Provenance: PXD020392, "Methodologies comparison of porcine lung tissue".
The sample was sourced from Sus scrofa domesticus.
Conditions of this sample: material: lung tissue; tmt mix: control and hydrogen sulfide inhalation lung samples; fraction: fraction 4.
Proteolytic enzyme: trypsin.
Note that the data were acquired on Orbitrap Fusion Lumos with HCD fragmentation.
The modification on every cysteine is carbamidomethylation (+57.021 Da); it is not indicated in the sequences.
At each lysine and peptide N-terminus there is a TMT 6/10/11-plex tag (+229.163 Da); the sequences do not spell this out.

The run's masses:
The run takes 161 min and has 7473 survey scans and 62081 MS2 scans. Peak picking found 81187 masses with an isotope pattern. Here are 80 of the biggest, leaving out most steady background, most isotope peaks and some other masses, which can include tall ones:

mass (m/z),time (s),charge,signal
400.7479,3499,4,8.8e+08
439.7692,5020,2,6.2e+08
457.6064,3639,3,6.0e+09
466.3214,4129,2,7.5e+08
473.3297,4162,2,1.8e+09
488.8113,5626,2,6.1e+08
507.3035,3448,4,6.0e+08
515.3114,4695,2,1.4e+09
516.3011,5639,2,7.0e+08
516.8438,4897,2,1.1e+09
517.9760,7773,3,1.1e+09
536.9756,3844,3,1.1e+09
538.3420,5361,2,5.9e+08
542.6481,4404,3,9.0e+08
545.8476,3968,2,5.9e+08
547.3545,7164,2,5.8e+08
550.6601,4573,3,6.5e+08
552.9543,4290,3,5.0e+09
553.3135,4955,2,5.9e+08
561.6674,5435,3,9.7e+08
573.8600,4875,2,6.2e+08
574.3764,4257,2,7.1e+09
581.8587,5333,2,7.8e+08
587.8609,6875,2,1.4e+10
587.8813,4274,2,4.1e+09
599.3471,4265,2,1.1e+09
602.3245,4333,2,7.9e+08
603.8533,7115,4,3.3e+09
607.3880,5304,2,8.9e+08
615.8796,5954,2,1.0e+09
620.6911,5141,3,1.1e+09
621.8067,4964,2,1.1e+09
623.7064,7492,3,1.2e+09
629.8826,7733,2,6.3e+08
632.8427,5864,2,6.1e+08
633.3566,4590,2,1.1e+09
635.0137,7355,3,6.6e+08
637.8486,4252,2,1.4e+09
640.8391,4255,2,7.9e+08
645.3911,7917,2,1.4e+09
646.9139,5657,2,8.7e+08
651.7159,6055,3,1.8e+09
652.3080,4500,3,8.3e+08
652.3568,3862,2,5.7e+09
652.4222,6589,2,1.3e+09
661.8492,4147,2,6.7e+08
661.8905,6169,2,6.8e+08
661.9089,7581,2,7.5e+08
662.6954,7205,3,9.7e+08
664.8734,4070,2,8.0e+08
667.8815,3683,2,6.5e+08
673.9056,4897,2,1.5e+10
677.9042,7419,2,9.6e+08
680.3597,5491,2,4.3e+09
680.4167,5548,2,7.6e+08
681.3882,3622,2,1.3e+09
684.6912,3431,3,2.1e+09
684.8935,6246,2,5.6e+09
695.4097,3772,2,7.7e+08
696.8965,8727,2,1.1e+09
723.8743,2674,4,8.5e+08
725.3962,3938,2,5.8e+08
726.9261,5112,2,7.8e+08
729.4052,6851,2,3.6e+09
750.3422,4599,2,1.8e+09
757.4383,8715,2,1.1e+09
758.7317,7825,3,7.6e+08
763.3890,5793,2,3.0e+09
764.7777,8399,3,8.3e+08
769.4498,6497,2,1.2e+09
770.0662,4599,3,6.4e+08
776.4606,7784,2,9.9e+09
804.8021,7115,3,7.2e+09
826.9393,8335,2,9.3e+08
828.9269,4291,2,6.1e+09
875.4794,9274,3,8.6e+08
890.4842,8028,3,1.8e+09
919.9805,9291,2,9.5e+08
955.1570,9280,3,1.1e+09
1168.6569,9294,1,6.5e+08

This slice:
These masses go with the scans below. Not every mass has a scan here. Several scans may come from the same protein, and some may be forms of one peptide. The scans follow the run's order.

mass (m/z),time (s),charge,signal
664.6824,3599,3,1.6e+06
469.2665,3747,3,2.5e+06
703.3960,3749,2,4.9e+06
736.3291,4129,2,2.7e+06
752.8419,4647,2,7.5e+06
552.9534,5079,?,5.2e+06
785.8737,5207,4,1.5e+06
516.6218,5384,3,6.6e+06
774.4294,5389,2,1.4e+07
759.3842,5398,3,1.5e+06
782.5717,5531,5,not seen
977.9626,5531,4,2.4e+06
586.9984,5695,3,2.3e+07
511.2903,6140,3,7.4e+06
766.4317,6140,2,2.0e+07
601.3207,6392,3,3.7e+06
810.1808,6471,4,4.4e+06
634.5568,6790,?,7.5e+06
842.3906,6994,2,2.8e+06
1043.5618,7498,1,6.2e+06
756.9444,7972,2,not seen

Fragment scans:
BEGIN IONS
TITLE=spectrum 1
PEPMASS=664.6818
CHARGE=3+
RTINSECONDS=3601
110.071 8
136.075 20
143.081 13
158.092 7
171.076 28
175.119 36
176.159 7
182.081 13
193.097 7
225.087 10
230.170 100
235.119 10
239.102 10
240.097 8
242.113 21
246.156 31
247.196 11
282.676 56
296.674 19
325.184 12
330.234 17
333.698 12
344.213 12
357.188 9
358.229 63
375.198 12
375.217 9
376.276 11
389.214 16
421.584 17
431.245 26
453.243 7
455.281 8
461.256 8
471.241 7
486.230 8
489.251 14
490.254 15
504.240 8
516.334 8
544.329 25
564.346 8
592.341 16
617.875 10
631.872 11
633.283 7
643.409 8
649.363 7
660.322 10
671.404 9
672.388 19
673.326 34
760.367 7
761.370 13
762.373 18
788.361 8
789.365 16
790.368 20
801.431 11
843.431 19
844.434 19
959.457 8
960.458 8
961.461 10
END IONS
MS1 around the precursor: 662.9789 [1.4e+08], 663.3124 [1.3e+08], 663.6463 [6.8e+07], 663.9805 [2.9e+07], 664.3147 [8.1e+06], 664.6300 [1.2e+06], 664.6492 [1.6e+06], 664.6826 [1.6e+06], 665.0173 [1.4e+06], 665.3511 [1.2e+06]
Assignments: 230.170 [cleaved tag], 358.229 [b(1)], 136.075 [imm. Y], 296.674 [b(3)²⁺], 330.234 [a(1)], 592.341 [b(3)], 389.214 [b(5)²⁺], 182.081 [y(1)], 325.184 [b(4)²⁺], 631.872 [b(7)²⁺], 239.102 [y(2)], 671.404 [GQQK internal], 455.281 [b(2)], 564.346 [a(3)], 110.071 [imm. H], 649.363 [b(4)], 453.243 [b(6)²⁺]
Match: QPHGQQKPSYGSGY (confidence 99%)

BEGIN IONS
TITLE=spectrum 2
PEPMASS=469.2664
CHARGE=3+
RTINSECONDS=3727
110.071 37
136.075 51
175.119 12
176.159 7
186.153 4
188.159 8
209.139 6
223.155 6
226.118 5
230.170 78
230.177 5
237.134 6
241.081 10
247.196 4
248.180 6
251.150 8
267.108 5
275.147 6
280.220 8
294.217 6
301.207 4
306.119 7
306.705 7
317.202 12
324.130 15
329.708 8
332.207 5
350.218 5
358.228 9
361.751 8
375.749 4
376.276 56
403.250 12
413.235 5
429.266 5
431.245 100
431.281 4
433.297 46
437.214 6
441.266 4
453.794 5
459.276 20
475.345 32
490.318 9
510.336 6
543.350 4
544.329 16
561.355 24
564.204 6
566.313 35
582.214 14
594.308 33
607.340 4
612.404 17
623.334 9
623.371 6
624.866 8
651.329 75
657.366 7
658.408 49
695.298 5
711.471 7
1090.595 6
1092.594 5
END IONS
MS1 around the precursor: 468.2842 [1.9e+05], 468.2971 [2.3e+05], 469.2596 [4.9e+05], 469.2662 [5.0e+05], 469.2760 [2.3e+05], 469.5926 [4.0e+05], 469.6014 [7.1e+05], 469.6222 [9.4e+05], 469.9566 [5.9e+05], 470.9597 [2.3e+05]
Assignments: 431.245 [b(2)], 230.170 [cleaved tag], 651.329 [b(4)], 376.276 [y(1)], 136.075 [imm. Y], 658.408 [y(4)], 433.297 [y(2)], 566.313 [a(3)], 594.308 [b(3)], 561.355 [y(3)], 544.329 [y(3)-NH3], 317.202 [b(1)], 403.250 [a(2)], 623.334 [a(4)], 329.708 [y(4)²⁺], 226.118 [PQ internal], 413.235 [b(2)-H2O]
Match: SNYGPPQGK (confidence 99%)

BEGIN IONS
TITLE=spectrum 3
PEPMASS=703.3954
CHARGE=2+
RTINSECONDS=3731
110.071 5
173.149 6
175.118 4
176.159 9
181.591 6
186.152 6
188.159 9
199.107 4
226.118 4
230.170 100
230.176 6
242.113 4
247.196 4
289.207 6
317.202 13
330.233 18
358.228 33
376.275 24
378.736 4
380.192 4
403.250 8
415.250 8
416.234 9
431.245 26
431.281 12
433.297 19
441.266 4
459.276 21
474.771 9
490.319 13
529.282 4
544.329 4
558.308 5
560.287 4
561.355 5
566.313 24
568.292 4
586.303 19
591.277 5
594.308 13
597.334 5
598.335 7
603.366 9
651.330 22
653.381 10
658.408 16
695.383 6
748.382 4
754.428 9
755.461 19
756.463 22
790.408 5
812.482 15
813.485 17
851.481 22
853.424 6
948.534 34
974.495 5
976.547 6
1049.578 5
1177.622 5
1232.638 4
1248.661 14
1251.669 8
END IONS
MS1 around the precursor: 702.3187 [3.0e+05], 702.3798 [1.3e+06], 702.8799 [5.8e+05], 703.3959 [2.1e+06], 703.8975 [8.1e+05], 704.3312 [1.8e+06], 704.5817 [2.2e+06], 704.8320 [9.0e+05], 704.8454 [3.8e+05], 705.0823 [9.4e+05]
The same neutral mass as scan 2, at another charge and at about the same time. Recurring here: scan 2's b(1), b(2), b(3), b(4), y(1), y(2), y(3) and y(4).
Assignments: 230.170 [cleaved tag], 431.245 [b(2)], 566.313 [a(3)], 376.275 [y(1)], 651.330 [b(4)], 755.461 [y(5)], 433.297 [y(2)], 658.408 [y(4)], 812.482 [y(6)], 594.308 [b(3)], 317.202 [b(1)], 403.250 [a(2)], 289.207 [a(1)], 561.355 [y(3)], 748.382 [b(5)], 544.329 [y(3)-NH3], 380.192 [GPPQ internal]
Match: SNYGPPQGK (confidence 99%)

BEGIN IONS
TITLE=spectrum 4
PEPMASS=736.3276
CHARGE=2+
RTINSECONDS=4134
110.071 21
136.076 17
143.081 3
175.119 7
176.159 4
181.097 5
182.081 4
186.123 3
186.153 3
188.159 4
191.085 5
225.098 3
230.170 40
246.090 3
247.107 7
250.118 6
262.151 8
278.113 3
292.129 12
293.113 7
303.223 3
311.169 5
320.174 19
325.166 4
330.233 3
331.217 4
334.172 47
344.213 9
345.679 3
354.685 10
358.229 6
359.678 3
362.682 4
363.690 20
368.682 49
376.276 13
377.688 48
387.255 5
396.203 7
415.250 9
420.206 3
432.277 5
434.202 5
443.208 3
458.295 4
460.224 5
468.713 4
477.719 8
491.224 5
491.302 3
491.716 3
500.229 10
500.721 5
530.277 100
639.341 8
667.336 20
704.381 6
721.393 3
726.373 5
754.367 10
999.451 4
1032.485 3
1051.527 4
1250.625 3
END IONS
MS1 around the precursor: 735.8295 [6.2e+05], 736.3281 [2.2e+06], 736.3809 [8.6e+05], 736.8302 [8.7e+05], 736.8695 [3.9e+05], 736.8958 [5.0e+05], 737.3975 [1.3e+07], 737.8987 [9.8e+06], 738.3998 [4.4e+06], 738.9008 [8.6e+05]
Assignments: 530.277 [b(3)], 368.682 [b(5)-H2O²⁺], 377.688 [b(5)²⁺], 230.170 [cleaved tag], 110.071 [imm. H], 667.336 [b(4)], 136.076 [imm. Y], 292.129 [y(2)-H2O], 500.229 [b(7)²⁺], 754.367 [b(5)], 344.213 [b(1)], 415.250 [b(2)], 639.341 [a(4)], 293.113 [y(2)-NH3], 250.118 [NY-CO internal], 726.373 [a(5)], 387.255 [a(2)], 491.224 [b(7)-H2O²⁺], 434.202 [b(6)-H2O²⁺], 999.451 [b(7)], 182.081 [y(1)], 443.208 [b(6)²⁺], 225.098 [HS internal], 491.716 [b(7)-NH3²⁺], 246.090 [MN internal], 278.113 [NY internal]
Match: NADHSMNYQY (confidence 99%)

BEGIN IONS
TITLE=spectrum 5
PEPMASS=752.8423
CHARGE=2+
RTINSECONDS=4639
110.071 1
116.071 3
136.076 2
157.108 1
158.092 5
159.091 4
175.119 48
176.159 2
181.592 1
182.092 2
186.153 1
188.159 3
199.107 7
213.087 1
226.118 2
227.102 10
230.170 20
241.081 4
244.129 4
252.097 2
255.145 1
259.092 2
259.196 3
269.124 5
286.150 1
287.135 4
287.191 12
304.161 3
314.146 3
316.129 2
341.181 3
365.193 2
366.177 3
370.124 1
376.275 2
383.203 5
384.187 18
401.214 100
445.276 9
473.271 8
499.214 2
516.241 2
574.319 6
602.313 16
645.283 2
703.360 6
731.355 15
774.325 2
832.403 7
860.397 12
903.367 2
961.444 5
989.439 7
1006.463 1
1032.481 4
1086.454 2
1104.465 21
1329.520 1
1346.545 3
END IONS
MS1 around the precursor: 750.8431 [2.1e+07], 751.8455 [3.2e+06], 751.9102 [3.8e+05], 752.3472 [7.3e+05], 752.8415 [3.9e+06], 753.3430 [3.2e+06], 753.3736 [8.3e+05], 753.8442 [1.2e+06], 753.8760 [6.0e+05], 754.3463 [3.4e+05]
Assignments: 401.214 [y(3)], 175.119 [y(1)], 1104.465 [b(7)], 230.170 [cleaved tag], 384.187 [y(3)-NH3], 602.313 [b(3)], 731.355 [b(4)], 860.397 [b(5)], 287.191 [b(1)], 227.102 [PE internal], 445.276 [a(2)], 473.271 [b(2)], 199.107 [PE-CO internal], 989.439 [b(6)], 832.403 [a(5)], 703.360 [a(4)], 574.319 [a(3)], 961.444 [a(6)], 383.203 [y(3)-H2O], 158.092 [y(1)-NH3], 287.135 [y(2)-NH3], 241.081 [EE-H2O internal], 159.091 [imm. W], 259.196 [a(1)], 304.161 [y(2)], 499.214 [y(4)-NH3], 1086.454 [b(7)-H2O], 903.367 [y(7)], 316.129 [WE internal], 259.092 [EE internal], 645.283 [y(5)], 774.325 [y(6)], 516.241 [y(4)], 286.150 [y(2)-H2O], 213.087 [DP internal], 157.108 [y(1)-H2O]
Match: GWEEEEDPER (confidence 99%)

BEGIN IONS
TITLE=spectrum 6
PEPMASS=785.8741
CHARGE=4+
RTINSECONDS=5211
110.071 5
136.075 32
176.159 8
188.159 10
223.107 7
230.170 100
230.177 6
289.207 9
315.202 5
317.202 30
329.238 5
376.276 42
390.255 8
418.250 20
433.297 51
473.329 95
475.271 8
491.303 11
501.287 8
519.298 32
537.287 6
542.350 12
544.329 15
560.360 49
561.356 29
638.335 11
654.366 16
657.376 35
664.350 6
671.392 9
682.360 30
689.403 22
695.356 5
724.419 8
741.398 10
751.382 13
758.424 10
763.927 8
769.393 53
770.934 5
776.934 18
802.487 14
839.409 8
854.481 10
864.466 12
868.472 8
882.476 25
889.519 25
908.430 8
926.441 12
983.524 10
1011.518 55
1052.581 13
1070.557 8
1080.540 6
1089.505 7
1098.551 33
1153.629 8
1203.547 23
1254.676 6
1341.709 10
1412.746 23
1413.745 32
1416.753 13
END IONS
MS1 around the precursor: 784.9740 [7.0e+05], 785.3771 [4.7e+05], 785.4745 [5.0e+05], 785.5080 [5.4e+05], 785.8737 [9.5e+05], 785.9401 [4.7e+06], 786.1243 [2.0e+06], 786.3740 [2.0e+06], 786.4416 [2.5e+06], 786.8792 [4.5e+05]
Assignments: 230.170 [cleaved tag], 433.297 [y(2)], 376.276 [y(1)], 136.075 [imm. Y], 317.202 [b(1)], 561.356 [y(3)], 1203.547 [b(10)], 544.329 [y(3)-NH3], 926.441 [b(8)], 638.335 [b(4)], 289.207 [a(1)], 475.271 [y(7)-H2O²⁺], 724.419 [y(4)], 908.430 [b(8)-H2O], 868.472 [y(6)], 839.409 [b(7)], 1089.505 [b(9)], 537.287 [b(3)], 695.356 [b(5)], 110.071 [imm. H]
Match: SYGTGGSSYNPGSHGGYGGGSGVGSYQGK (confidence 90%)

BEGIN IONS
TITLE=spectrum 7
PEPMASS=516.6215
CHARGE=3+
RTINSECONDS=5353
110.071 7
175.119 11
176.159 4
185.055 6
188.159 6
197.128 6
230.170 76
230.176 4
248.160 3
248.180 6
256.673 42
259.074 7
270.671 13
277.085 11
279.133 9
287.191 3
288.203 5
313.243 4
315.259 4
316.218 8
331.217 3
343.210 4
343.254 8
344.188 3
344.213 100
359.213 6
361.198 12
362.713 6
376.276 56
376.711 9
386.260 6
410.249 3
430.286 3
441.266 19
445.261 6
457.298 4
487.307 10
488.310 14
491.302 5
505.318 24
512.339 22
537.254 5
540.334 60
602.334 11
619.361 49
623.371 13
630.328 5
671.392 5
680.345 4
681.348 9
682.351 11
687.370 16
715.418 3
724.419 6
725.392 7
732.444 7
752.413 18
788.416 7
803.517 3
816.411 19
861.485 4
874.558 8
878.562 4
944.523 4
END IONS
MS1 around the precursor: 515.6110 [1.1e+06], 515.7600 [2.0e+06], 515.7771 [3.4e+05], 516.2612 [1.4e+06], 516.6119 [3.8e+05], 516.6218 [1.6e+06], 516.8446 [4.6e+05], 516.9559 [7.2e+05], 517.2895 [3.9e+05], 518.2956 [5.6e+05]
Assignments: 344.213 [b(1)], 230.170 [cleaved tag], 540.334 [b(3)], 376.276 [y(1)], 619.361 [y(3)], 505.318 [y(2)], 512.339 [a(3)], 816.411 [b(5)], 441.266 [b(2)], 752.413 [b(5)-CH4SO], 687.370 [b(4)], 623.371 [b(4)-CH4SO], 277.085 [M[Oxidation]E internal], 602.334 [y(3)-NH3], 487.307 [y(2)-H2O], 316.218 [a(1)], 259.074 [M[Oxidation]E-H2O internal], 788.416 [a(5)], 732.444 [y(4)], 197.128 [PV internal], 861.485 [y(5)], 944.523 [y(6)-CH4SO], 715.418 [y(4)-NH3]
Match: NPVM[Oxidation]ELNEK (confidence 99%)

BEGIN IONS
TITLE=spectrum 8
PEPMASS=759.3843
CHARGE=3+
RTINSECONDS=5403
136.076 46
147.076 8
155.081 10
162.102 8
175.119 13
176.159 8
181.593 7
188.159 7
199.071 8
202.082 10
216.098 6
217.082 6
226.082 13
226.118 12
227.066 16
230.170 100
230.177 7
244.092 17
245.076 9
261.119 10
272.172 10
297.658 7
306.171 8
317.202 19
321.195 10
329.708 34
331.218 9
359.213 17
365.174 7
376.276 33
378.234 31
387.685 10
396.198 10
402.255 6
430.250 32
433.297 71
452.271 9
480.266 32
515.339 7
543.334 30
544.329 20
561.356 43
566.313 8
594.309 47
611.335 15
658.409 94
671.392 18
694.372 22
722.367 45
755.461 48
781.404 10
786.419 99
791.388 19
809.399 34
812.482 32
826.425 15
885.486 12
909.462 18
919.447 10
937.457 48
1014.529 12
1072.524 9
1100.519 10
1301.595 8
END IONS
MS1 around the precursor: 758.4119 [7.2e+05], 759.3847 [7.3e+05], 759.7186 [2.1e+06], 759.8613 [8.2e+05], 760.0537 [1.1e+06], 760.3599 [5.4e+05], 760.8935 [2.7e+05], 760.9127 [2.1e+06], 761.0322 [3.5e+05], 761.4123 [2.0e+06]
Relative to scan 2, the neutral mass is about 870.35 Da heavier. The peaks in common include scan 2's b(1), y(1), y(2), y(3), y(4) and y(4)²⁺. Moved by the same mass: scan 2's b(2) to 1301.595 (b(9) here).
Assignments: 230.170 [cleaved tag], 658.409 [y(4)], 433.297 [y(2)], 755.461 [y(5)], 937.457 [b(6)], 594.309 [b(3)], 136.076 [imm. Y], 722.367 [b(4)], 561.356 [y(3)], 329.708 [y(4)²⁺], 809.399 [b(5)], 376.276 [y(1)], 480.266 [b(2)], 812.482 [y(6)], 378.234 [y(5)²⁺], 694.372 [a(4)], 544.329 [y(3)-NH3], 791.388 [b(5)-H2O], 317.202 [b(1)], 909.462 [a(6)], 226.118 [PQ internal], 1100.519 [b(7)], 781.404 [a(5)], 321.195 [y(4)-NH3²⁺], 155.081 [GP internal], 919.447 [b(6)-H2O], 202.082 [SN internal], 1072.524 [a(7)], 452.271 [a(2)], 1301.595 [b(9)], 566.313 [a(3)], 216.098 [QS internal]
Match: SYNQSQYSNYGPPQGK (confidence 99%)

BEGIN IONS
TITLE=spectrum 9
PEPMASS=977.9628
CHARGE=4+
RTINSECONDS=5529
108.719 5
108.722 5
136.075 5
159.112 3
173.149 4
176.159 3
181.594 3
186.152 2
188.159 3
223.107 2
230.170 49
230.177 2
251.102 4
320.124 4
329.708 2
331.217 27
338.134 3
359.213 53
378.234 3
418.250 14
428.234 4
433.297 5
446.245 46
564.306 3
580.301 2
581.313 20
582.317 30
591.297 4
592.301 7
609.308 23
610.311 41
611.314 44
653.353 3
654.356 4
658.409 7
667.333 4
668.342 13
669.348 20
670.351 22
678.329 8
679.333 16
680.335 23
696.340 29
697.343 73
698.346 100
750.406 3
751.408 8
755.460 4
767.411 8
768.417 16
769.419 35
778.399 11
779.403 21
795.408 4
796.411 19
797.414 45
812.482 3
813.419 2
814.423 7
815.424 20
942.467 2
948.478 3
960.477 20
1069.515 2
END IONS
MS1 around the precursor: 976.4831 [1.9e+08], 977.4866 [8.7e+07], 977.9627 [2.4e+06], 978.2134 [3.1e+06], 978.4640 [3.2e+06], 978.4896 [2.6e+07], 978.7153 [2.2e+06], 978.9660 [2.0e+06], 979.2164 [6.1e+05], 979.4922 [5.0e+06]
Relative to scan 8, the neutral mass is about 1632.69 Da heavier. Shared peaks include that scan's y(2), y(4), y(4)²⁺, y(5), y(5)²⁺ and y(6).
Assignments: 230.170 [cleaved tag], 670.351 [y(10)²⁺], 778.399 [b(6)], 658.409 [y(4)], 136.075 [imm. Y], 433.297 [y(2)], 755.460 [y(5)], 812.482 [y(6)], 378.234 [y(5)²⁺], 580.301 [y(9)-NH3²⁺], 1069.515 [b(8)], 329.708 [y(4)²⁺]
Match: PSYGSGYQSHQGQQQSYNQSQYSNYGPPQGK (confidence 60%)

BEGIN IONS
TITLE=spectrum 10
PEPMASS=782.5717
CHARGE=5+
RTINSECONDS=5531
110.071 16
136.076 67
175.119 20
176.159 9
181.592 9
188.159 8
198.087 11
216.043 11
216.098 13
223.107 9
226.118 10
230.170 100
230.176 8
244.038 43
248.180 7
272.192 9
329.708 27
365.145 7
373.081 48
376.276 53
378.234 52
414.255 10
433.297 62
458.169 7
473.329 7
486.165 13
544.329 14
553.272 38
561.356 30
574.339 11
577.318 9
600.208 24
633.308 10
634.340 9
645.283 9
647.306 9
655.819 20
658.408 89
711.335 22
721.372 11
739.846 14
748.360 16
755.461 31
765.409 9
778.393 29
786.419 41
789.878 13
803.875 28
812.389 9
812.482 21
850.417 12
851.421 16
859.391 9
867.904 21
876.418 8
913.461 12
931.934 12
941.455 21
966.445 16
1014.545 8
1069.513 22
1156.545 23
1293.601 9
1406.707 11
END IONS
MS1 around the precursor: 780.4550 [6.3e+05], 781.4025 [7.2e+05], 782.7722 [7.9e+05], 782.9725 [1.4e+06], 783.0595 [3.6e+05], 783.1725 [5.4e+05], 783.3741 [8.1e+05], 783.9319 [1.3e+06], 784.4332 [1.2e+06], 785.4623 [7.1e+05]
Against scan 8, the neutral mass is about 1632.69 Da heavier. Recurring here: scan 8's y(1), y(2), y(3), y(4), y(4)²⁺, y(5), y(5)²⁺ and y(6).
Assignments: 230.170 [cleaved tag], 658.408 [y(4)], 136.076 [imm. Y], 433.297 [y(2)], 376.276 [y(1)], 378.234 [y(5)²⁺], 755.461 [y(5)], 561.356 [y(3)], 778.393 [b(6)], 803.875 [b(13)²⁺], 329.708 [y(4)²⁺], 1156.545 [b(9)], 1069.513 [b(8)], 711.335 [b(11)²⁺], 812.482 [y(6)], 867.904 [b(14)²⁺], 941.455 [b(7)], 110.071 [imm. H], 966.445 [b(16)-H2O²⁺], 739.846 [b(12)²⁺], 544.329 [y(3)-NH3], 216.098 [QS internal], 913.461 [a(7)], 931.934 [b(15)²⁺], 721.372 [b(5)], 198.087 [QS-H2O internal], 414.255 [b(2)], 226.118 [PQ internal], 647.306 [b(10)²⁺], 577.318 [b(3)], 1293.601 [b(10)], 634.340 [b(4)], 859.391 [b(14)-NH3²⁺], 365.145 [SYN internal]
Match: PSYGSGYQSHQGQQQSYNQSQYSNYGPPQGK (confidence 99%)

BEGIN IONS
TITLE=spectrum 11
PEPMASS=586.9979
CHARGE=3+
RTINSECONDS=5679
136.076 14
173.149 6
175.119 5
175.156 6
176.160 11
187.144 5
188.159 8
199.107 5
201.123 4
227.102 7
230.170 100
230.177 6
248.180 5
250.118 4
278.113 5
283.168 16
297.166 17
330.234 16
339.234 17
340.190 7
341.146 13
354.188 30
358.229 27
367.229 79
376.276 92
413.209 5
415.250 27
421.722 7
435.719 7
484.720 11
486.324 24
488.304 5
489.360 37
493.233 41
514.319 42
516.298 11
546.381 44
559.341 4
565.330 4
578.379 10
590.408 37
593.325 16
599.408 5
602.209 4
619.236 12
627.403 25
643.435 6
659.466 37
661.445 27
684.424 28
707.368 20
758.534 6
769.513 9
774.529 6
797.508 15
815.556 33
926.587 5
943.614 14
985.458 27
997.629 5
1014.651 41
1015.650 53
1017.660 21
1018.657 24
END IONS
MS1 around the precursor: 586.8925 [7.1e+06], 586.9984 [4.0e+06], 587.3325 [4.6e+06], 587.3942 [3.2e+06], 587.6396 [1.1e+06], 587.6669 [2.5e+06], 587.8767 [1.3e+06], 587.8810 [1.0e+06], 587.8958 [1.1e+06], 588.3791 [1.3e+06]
Assignments: 230.170 [cleaved tag], 376.276 [y(1)], 367.229 [b(1)], 493.233 [b(6)²⁺], 489.360 [y(2)], 590.408 [y(3)], 354.188 [b(4)²⁺], 661.445 [y(4)], 985.458 [b(6)], 707.368 [b(4)], 339.234 [a(1)], 297.166 [b(3)²⁺], 593.325 [b(3)], 136.076 [imm. Y], 341.146 [PEN internal], 619.236 [PENYD internal], 484.720 [b(6)-NH3²⁺], 435.719 [b(5)²⁺], 643.435 [y(4)-H2O], 774.529 [y(5)], 565.330 [a(3)]
Match: HPENYDLATLK (confidence 99%)

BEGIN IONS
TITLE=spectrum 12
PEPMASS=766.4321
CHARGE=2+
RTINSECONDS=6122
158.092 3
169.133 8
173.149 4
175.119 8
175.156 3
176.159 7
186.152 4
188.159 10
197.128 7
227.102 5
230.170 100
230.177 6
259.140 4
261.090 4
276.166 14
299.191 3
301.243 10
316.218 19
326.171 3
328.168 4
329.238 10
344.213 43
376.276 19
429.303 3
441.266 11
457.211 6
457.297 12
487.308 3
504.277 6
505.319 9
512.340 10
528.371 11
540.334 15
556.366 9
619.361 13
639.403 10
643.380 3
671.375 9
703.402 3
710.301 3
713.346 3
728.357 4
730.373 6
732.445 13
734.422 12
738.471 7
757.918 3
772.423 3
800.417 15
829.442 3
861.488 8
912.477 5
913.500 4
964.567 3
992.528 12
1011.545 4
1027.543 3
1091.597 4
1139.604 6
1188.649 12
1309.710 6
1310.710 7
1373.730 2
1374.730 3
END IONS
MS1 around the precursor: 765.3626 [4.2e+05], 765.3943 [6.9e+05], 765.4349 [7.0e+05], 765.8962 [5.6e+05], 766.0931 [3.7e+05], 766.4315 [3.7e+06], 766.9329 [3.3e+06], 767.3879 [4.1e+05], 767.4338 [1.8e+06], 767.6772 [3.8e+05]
Against scan 7, the neutral mass is about 15.99 Da lighter. Shared peaks include that scan's b(1), b(2), b(3), y(1), y(2), y(3), y(4) and y(5). Shifted by that mass: that scan's b(4) to 671.375, b(5) to 800.417.
Assignments: 230.170 [cleaved tag], 344.213 [b(1)], 316.218 [a(1)], 376.276 [y(1)], 540.334 [b(3)], 800.417 [b(5)], 619.361 [y(3)], 732.445 [y(4)], 1188.649 [y(8)], 992.528 [y(6)], 441.266 [b(2)], 512.340 [a(3)], 505.319 [y(2)], 671.375 [b(4)], 861.488 [y(5)], 457.211 [PVME internal], 913.500 [b(6)], 1091.597 [y(7)], 328.168 [PVM internal], 772.423 [a(5)], 1027.543 [b(7)], 757.918 [p-NH3²⁺], 487.308 [y(2)-H2O], 643.380 [a(4)]
Match: NPVMELNEK (confidence 99%)

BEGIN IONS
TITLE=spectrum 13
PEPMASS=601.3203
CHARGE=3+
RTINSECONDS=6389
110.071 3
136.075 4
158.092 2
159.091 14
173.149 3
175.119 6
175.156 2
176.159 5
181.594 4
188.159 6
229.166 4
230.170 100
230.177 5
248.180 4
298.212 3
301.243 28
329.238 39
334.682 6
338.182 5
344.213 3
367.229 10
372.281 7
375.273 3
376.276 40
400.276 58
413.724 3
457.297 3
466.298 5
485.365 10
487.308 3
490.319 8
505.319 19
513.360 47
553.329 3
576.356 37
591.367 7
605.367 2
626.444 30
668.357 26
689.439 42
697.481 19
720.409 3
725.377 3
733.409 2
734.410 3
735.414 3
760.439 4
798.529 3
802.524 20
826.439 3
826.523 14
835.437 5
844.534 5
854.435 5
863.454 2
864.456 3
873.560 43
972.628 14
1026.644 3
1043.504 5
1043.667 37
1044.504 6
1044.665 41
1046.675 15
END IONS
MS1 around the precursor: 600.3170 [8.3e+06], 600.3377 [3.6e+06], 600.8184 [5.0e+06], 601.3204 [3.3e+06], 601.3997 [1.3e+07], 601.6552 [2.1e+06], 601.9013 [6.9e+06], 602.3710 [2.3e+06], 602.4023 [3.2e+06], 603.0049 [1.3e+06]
Assignments: 230.170 [cleaved tag], 376.276 [y(1)], 668.357 [b(4)], 159.091 [imm. W], 367.229 [b(1)], 490.319 [y(2)], 591.367 [y(3)], 334.682 [b(4)²⁺], 835.437 [y(5)], 854.435 [b(5)], 466.298 [b(2)], 110.071 [imm. H], 826.439 [a(5)], 553.329 [b(3)], 720.409 [y(4)]
Match: HVSDWLDETNK (confidence 99%)
Another precursor seems to contribute: VAILAEK/2 at m/z 601.40, with 400.276 [b(2)], 505.319 [y(2)], 513.360 [b(3)], 576.356 [y(3)], 626.444 [b(4)], 689.439 [y(4)], 697.481 [b(5)], 802.524 [y(5)], 826.523 [b(6)], 873.560 [y(6)]

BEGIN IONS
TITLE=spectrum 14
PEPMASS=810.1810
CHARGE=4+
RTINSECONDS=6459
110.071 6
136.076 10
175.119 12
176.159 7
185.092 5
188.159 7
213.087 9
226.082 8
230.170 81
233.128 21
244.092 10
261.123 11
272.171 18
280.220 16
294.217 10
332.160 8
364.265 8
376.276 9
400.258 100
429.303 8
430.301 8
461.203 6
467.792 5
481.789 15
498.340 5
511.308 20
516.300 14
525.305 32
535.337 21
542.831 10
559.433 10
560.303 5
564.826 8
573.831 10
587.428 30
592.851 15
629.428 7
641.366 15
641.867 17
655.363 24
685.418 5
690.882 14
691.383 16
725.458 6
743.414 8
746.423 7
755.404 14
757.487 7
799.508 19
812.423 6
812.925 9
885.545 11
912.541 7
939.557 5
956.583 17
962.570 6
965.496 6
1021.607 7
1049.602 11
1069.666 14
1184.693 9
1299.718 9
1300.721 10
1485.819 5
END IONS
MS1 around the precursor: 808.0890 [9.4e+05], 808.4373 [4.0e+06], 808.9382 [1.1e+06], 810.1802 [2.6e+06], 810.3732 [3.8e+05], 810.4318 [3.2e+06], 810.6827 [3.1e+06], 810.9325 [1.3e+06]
Assignments: 400.258 [b(3)²⁺], 230.170 [cleaved tag], 525.305 [b(5)²⁺], 587.428 [b(1)], 655.363 [b(7)²⁺], 233.128 [PY-CO internal], 535.337 [y(7)²⁺], 799.508 [b(3)], 272.171 [y(2)], 956.583 [y(6)], 691.383 [y(10)-NH3²⁺], 481.789 [b(4)²⁺], 592.851 [y(8)²⁺], 690.882 [b(8)²⁺], 1069.666 [y(7)], 755.404 [b(9)²⁺], 516.300 [b(5)-H2O²⁺], 175.119 [y(1)], 261.123 [PY internal], 1049.602 [b(5)], 885.545 [y(5)], 136.076 [imm. Y], 294.217 [b(1)²⁺], 573.831 [b(6)²⁺], 559.433 [a(1)], 1300.721 [y(9) 13C], 244.092 [EN internal], 812.925 [b(10)²⁺ 13C], 213.087 [PD internal], 1299.718 [y(9)], 1184.693 [y(8)], 332.160 [PYA internal], 564.826 [b(6)-H2O²⁺], 226.082 [EN-H2O internal], 743.414 [y(11)²⁺], 757.487 [y(4)], 1021.607 [a(5)], 629.428 [y(3)], 461.203 [PYAE internal], 962.570 [b(4)], 812.423 [b(10)²⁺], 685.418 [AQQK internal], 1485.819 [y(11)], 185.092 [SP internal], 939.557 [y(6)-NH3]
Match: KPDYSPYAENESVDDLAQQKPR (confidence 99%)

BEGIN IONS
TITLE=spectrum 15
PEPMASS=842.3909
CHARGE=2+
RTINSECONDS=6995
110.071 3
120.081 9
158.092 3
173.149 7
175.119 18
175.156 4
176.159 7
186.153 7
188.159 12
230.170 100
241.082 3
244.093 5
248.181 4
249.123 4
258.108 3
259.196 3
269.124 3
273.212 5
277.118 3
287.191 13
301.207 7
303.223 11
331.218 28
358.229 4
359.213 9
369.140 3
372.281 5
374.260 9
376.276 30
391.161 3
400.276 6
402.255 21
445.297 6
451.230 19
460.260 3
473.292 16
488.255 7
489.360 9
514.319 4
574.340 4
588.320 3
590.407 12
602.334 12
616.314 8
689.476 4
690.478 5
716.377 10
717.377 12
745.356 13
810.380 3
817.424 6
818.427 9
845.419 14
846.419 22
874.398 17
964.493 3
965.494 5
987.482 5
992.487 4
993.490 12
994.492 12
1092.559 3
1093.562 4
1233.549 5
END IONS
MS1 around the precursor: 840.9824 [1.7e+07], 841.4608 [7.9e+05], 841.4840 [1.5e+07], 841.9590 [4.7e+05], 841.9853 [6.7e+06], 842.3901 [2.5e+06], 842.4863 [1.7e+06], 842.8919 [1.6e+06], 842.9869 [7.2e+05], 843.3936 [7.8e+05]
Assignments: 230.170 [cleaved tag], 331.218 [a(1)], 451.230 [y(3)], 175.119 [y(1)], 874.398 [b(5)], 745.356 [b(4)], 359.213 [b(1)], 120.081 [imm. F], 616.314 [b(3)], 488.255 [b(2)], 1233.549 [b(8)], 987.482 [b(6)], 460.260 [a(2)], 588.320 [a(3)], 810.380 [y(6)], 158.092 [y(1)-NH3]
Match: EEQEELMDFER (confidence 99%)
Another precursor seems to contribute: TAAENEFVTLK/2 at m/z 840.98, with 376.276 [y(1)], 402.255 [b(2)], 473.292 [b(3)], 489.360 [y(2)], 590.407 [y(3)], 602.334 [b(4)], 689.476 [y(4)], 716.377 [b(5)], 845.419 [b(6)], 992.487 [b(7)]

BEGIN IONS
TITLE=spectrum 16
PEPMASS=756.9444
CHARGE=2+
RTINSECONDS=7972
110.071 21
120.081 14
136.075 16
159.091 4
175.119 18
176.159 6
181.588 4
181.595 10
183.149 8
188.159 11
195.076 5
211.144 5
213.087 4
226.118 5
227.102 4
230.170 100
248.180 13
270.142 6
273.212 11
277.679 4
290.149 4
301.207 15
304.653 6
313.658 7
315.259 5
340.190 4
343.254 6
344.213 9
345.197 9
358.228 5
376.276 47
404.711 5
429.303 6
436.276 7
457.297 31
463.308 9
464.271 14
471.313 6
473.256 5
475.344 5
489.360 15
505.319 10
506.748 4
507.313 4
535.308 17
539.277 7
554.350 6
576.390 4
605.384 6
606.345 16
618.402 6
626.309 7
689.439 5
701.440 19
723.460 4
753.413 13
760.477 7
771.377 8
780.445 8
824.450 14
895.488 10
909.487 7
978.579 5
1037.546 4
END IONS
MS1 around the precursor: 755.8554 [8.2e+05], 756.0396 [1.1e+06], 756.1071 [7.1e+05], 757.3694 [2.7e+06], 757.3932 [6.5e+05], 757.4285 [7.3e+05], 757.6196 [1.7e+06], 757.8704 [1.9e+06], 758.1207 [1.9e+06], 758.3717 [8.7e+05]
Assignments: 230.170 [cleaved tag], 376.276 [y(1)], 535.308 [b(3)], 136.075 [imm. Y], 606.345 [b(4)], 301.207 [b(1)], 824.450 [b(6)], 120.081 [imm. F], 464.271 [b(2)], 753.413 [b(5)], 273.212 [a(1)], 505.319 [y(2)], 895.488 [b(7)], 760.477 [y(5)], 436.276 [a(2)], 618.402 [y(3)], 689.439 [y(4)], 978.579 [y(7)], 507.313 [a(3)], 290.149 [AAF internal]
Match: AYAAFAALEK (confidence 99%)

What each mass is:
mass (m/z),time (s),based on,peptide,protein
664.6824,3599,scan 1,QPHGQQKPSYGSGY,ILF3
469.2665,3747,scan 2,SNYGPPQGK,ILF3
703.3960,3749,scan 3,SNYGPPQGK,ILF3
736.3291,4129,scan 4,NADHSMNYQY,ILF3
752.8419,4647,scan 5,GWEEEEDPER,U4/U6.U5 tri-snRNP-associated protein 1 isoform X1 (A0A481CZ23)
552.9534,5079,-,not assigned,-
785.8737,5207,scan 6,SYGTGGSSYNPGSHGGYGGGSGVGSYQGK,ILF3
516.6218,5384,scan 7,NPVM[Oxidation]ELNEK,ILF3
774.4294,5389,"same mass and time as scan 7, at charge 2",NPVM[Oxidation]ELNEK,ILF3
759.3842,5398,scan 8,SYNQSQYSNYGPPQGK,ILF3
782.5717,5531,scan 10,PSYGSGYQSHQGQQQSYNQSQYSNYGPPQGK,ILF3
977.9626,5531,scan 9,PSYGSGYQSHQGQQQSYNQSQYSNYGPPQGK (uncertain),"ILF3, if the peptide is right"
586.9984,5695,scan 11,HPENYDLATLK,General transcription factor II-I (A0A8D0HYJ6)
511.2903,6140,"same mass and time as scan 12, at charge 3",NPVMELNEK,ILF3
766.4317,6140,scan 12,NPVMELNEK,ILF3
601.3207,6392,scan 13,HVSDWLDETNK,a variant or close relative of ILF3
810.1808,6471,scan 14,KPDYSPYAENESVDDLAQQKPR,U4/U6.U5 tri-snRNP-associated protein 1 isoform X1 (A0A481CZ23)
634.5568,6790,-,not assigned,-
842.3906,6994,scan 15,EEQEELMDFER,U4/U6.U5 tri-snRNP-associated protein 1 isoform X1 (A0A481CZ23)
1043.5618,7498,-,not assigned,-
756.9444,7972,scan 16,AYAAFAALEK,ILF3

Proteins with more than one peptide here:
- Scans 1, 2, 3, 4, 6, 7, 8, 10, 12, 13 and 16: 9 peptides of Interleukin enhancer binding factor 3, 90kDa (ILF3, A0A0B8RSR5) or of its close relatives. Scan 9 may belong here too.
- Scans 5, 14 and 15: 3 peptides of U4/U6.U5 tri-snRNP-associated protein 1 isoform X1 (A0A481CZ23). These scans cover residues 315-336, 546-555 and 584-594 of its 808 residues.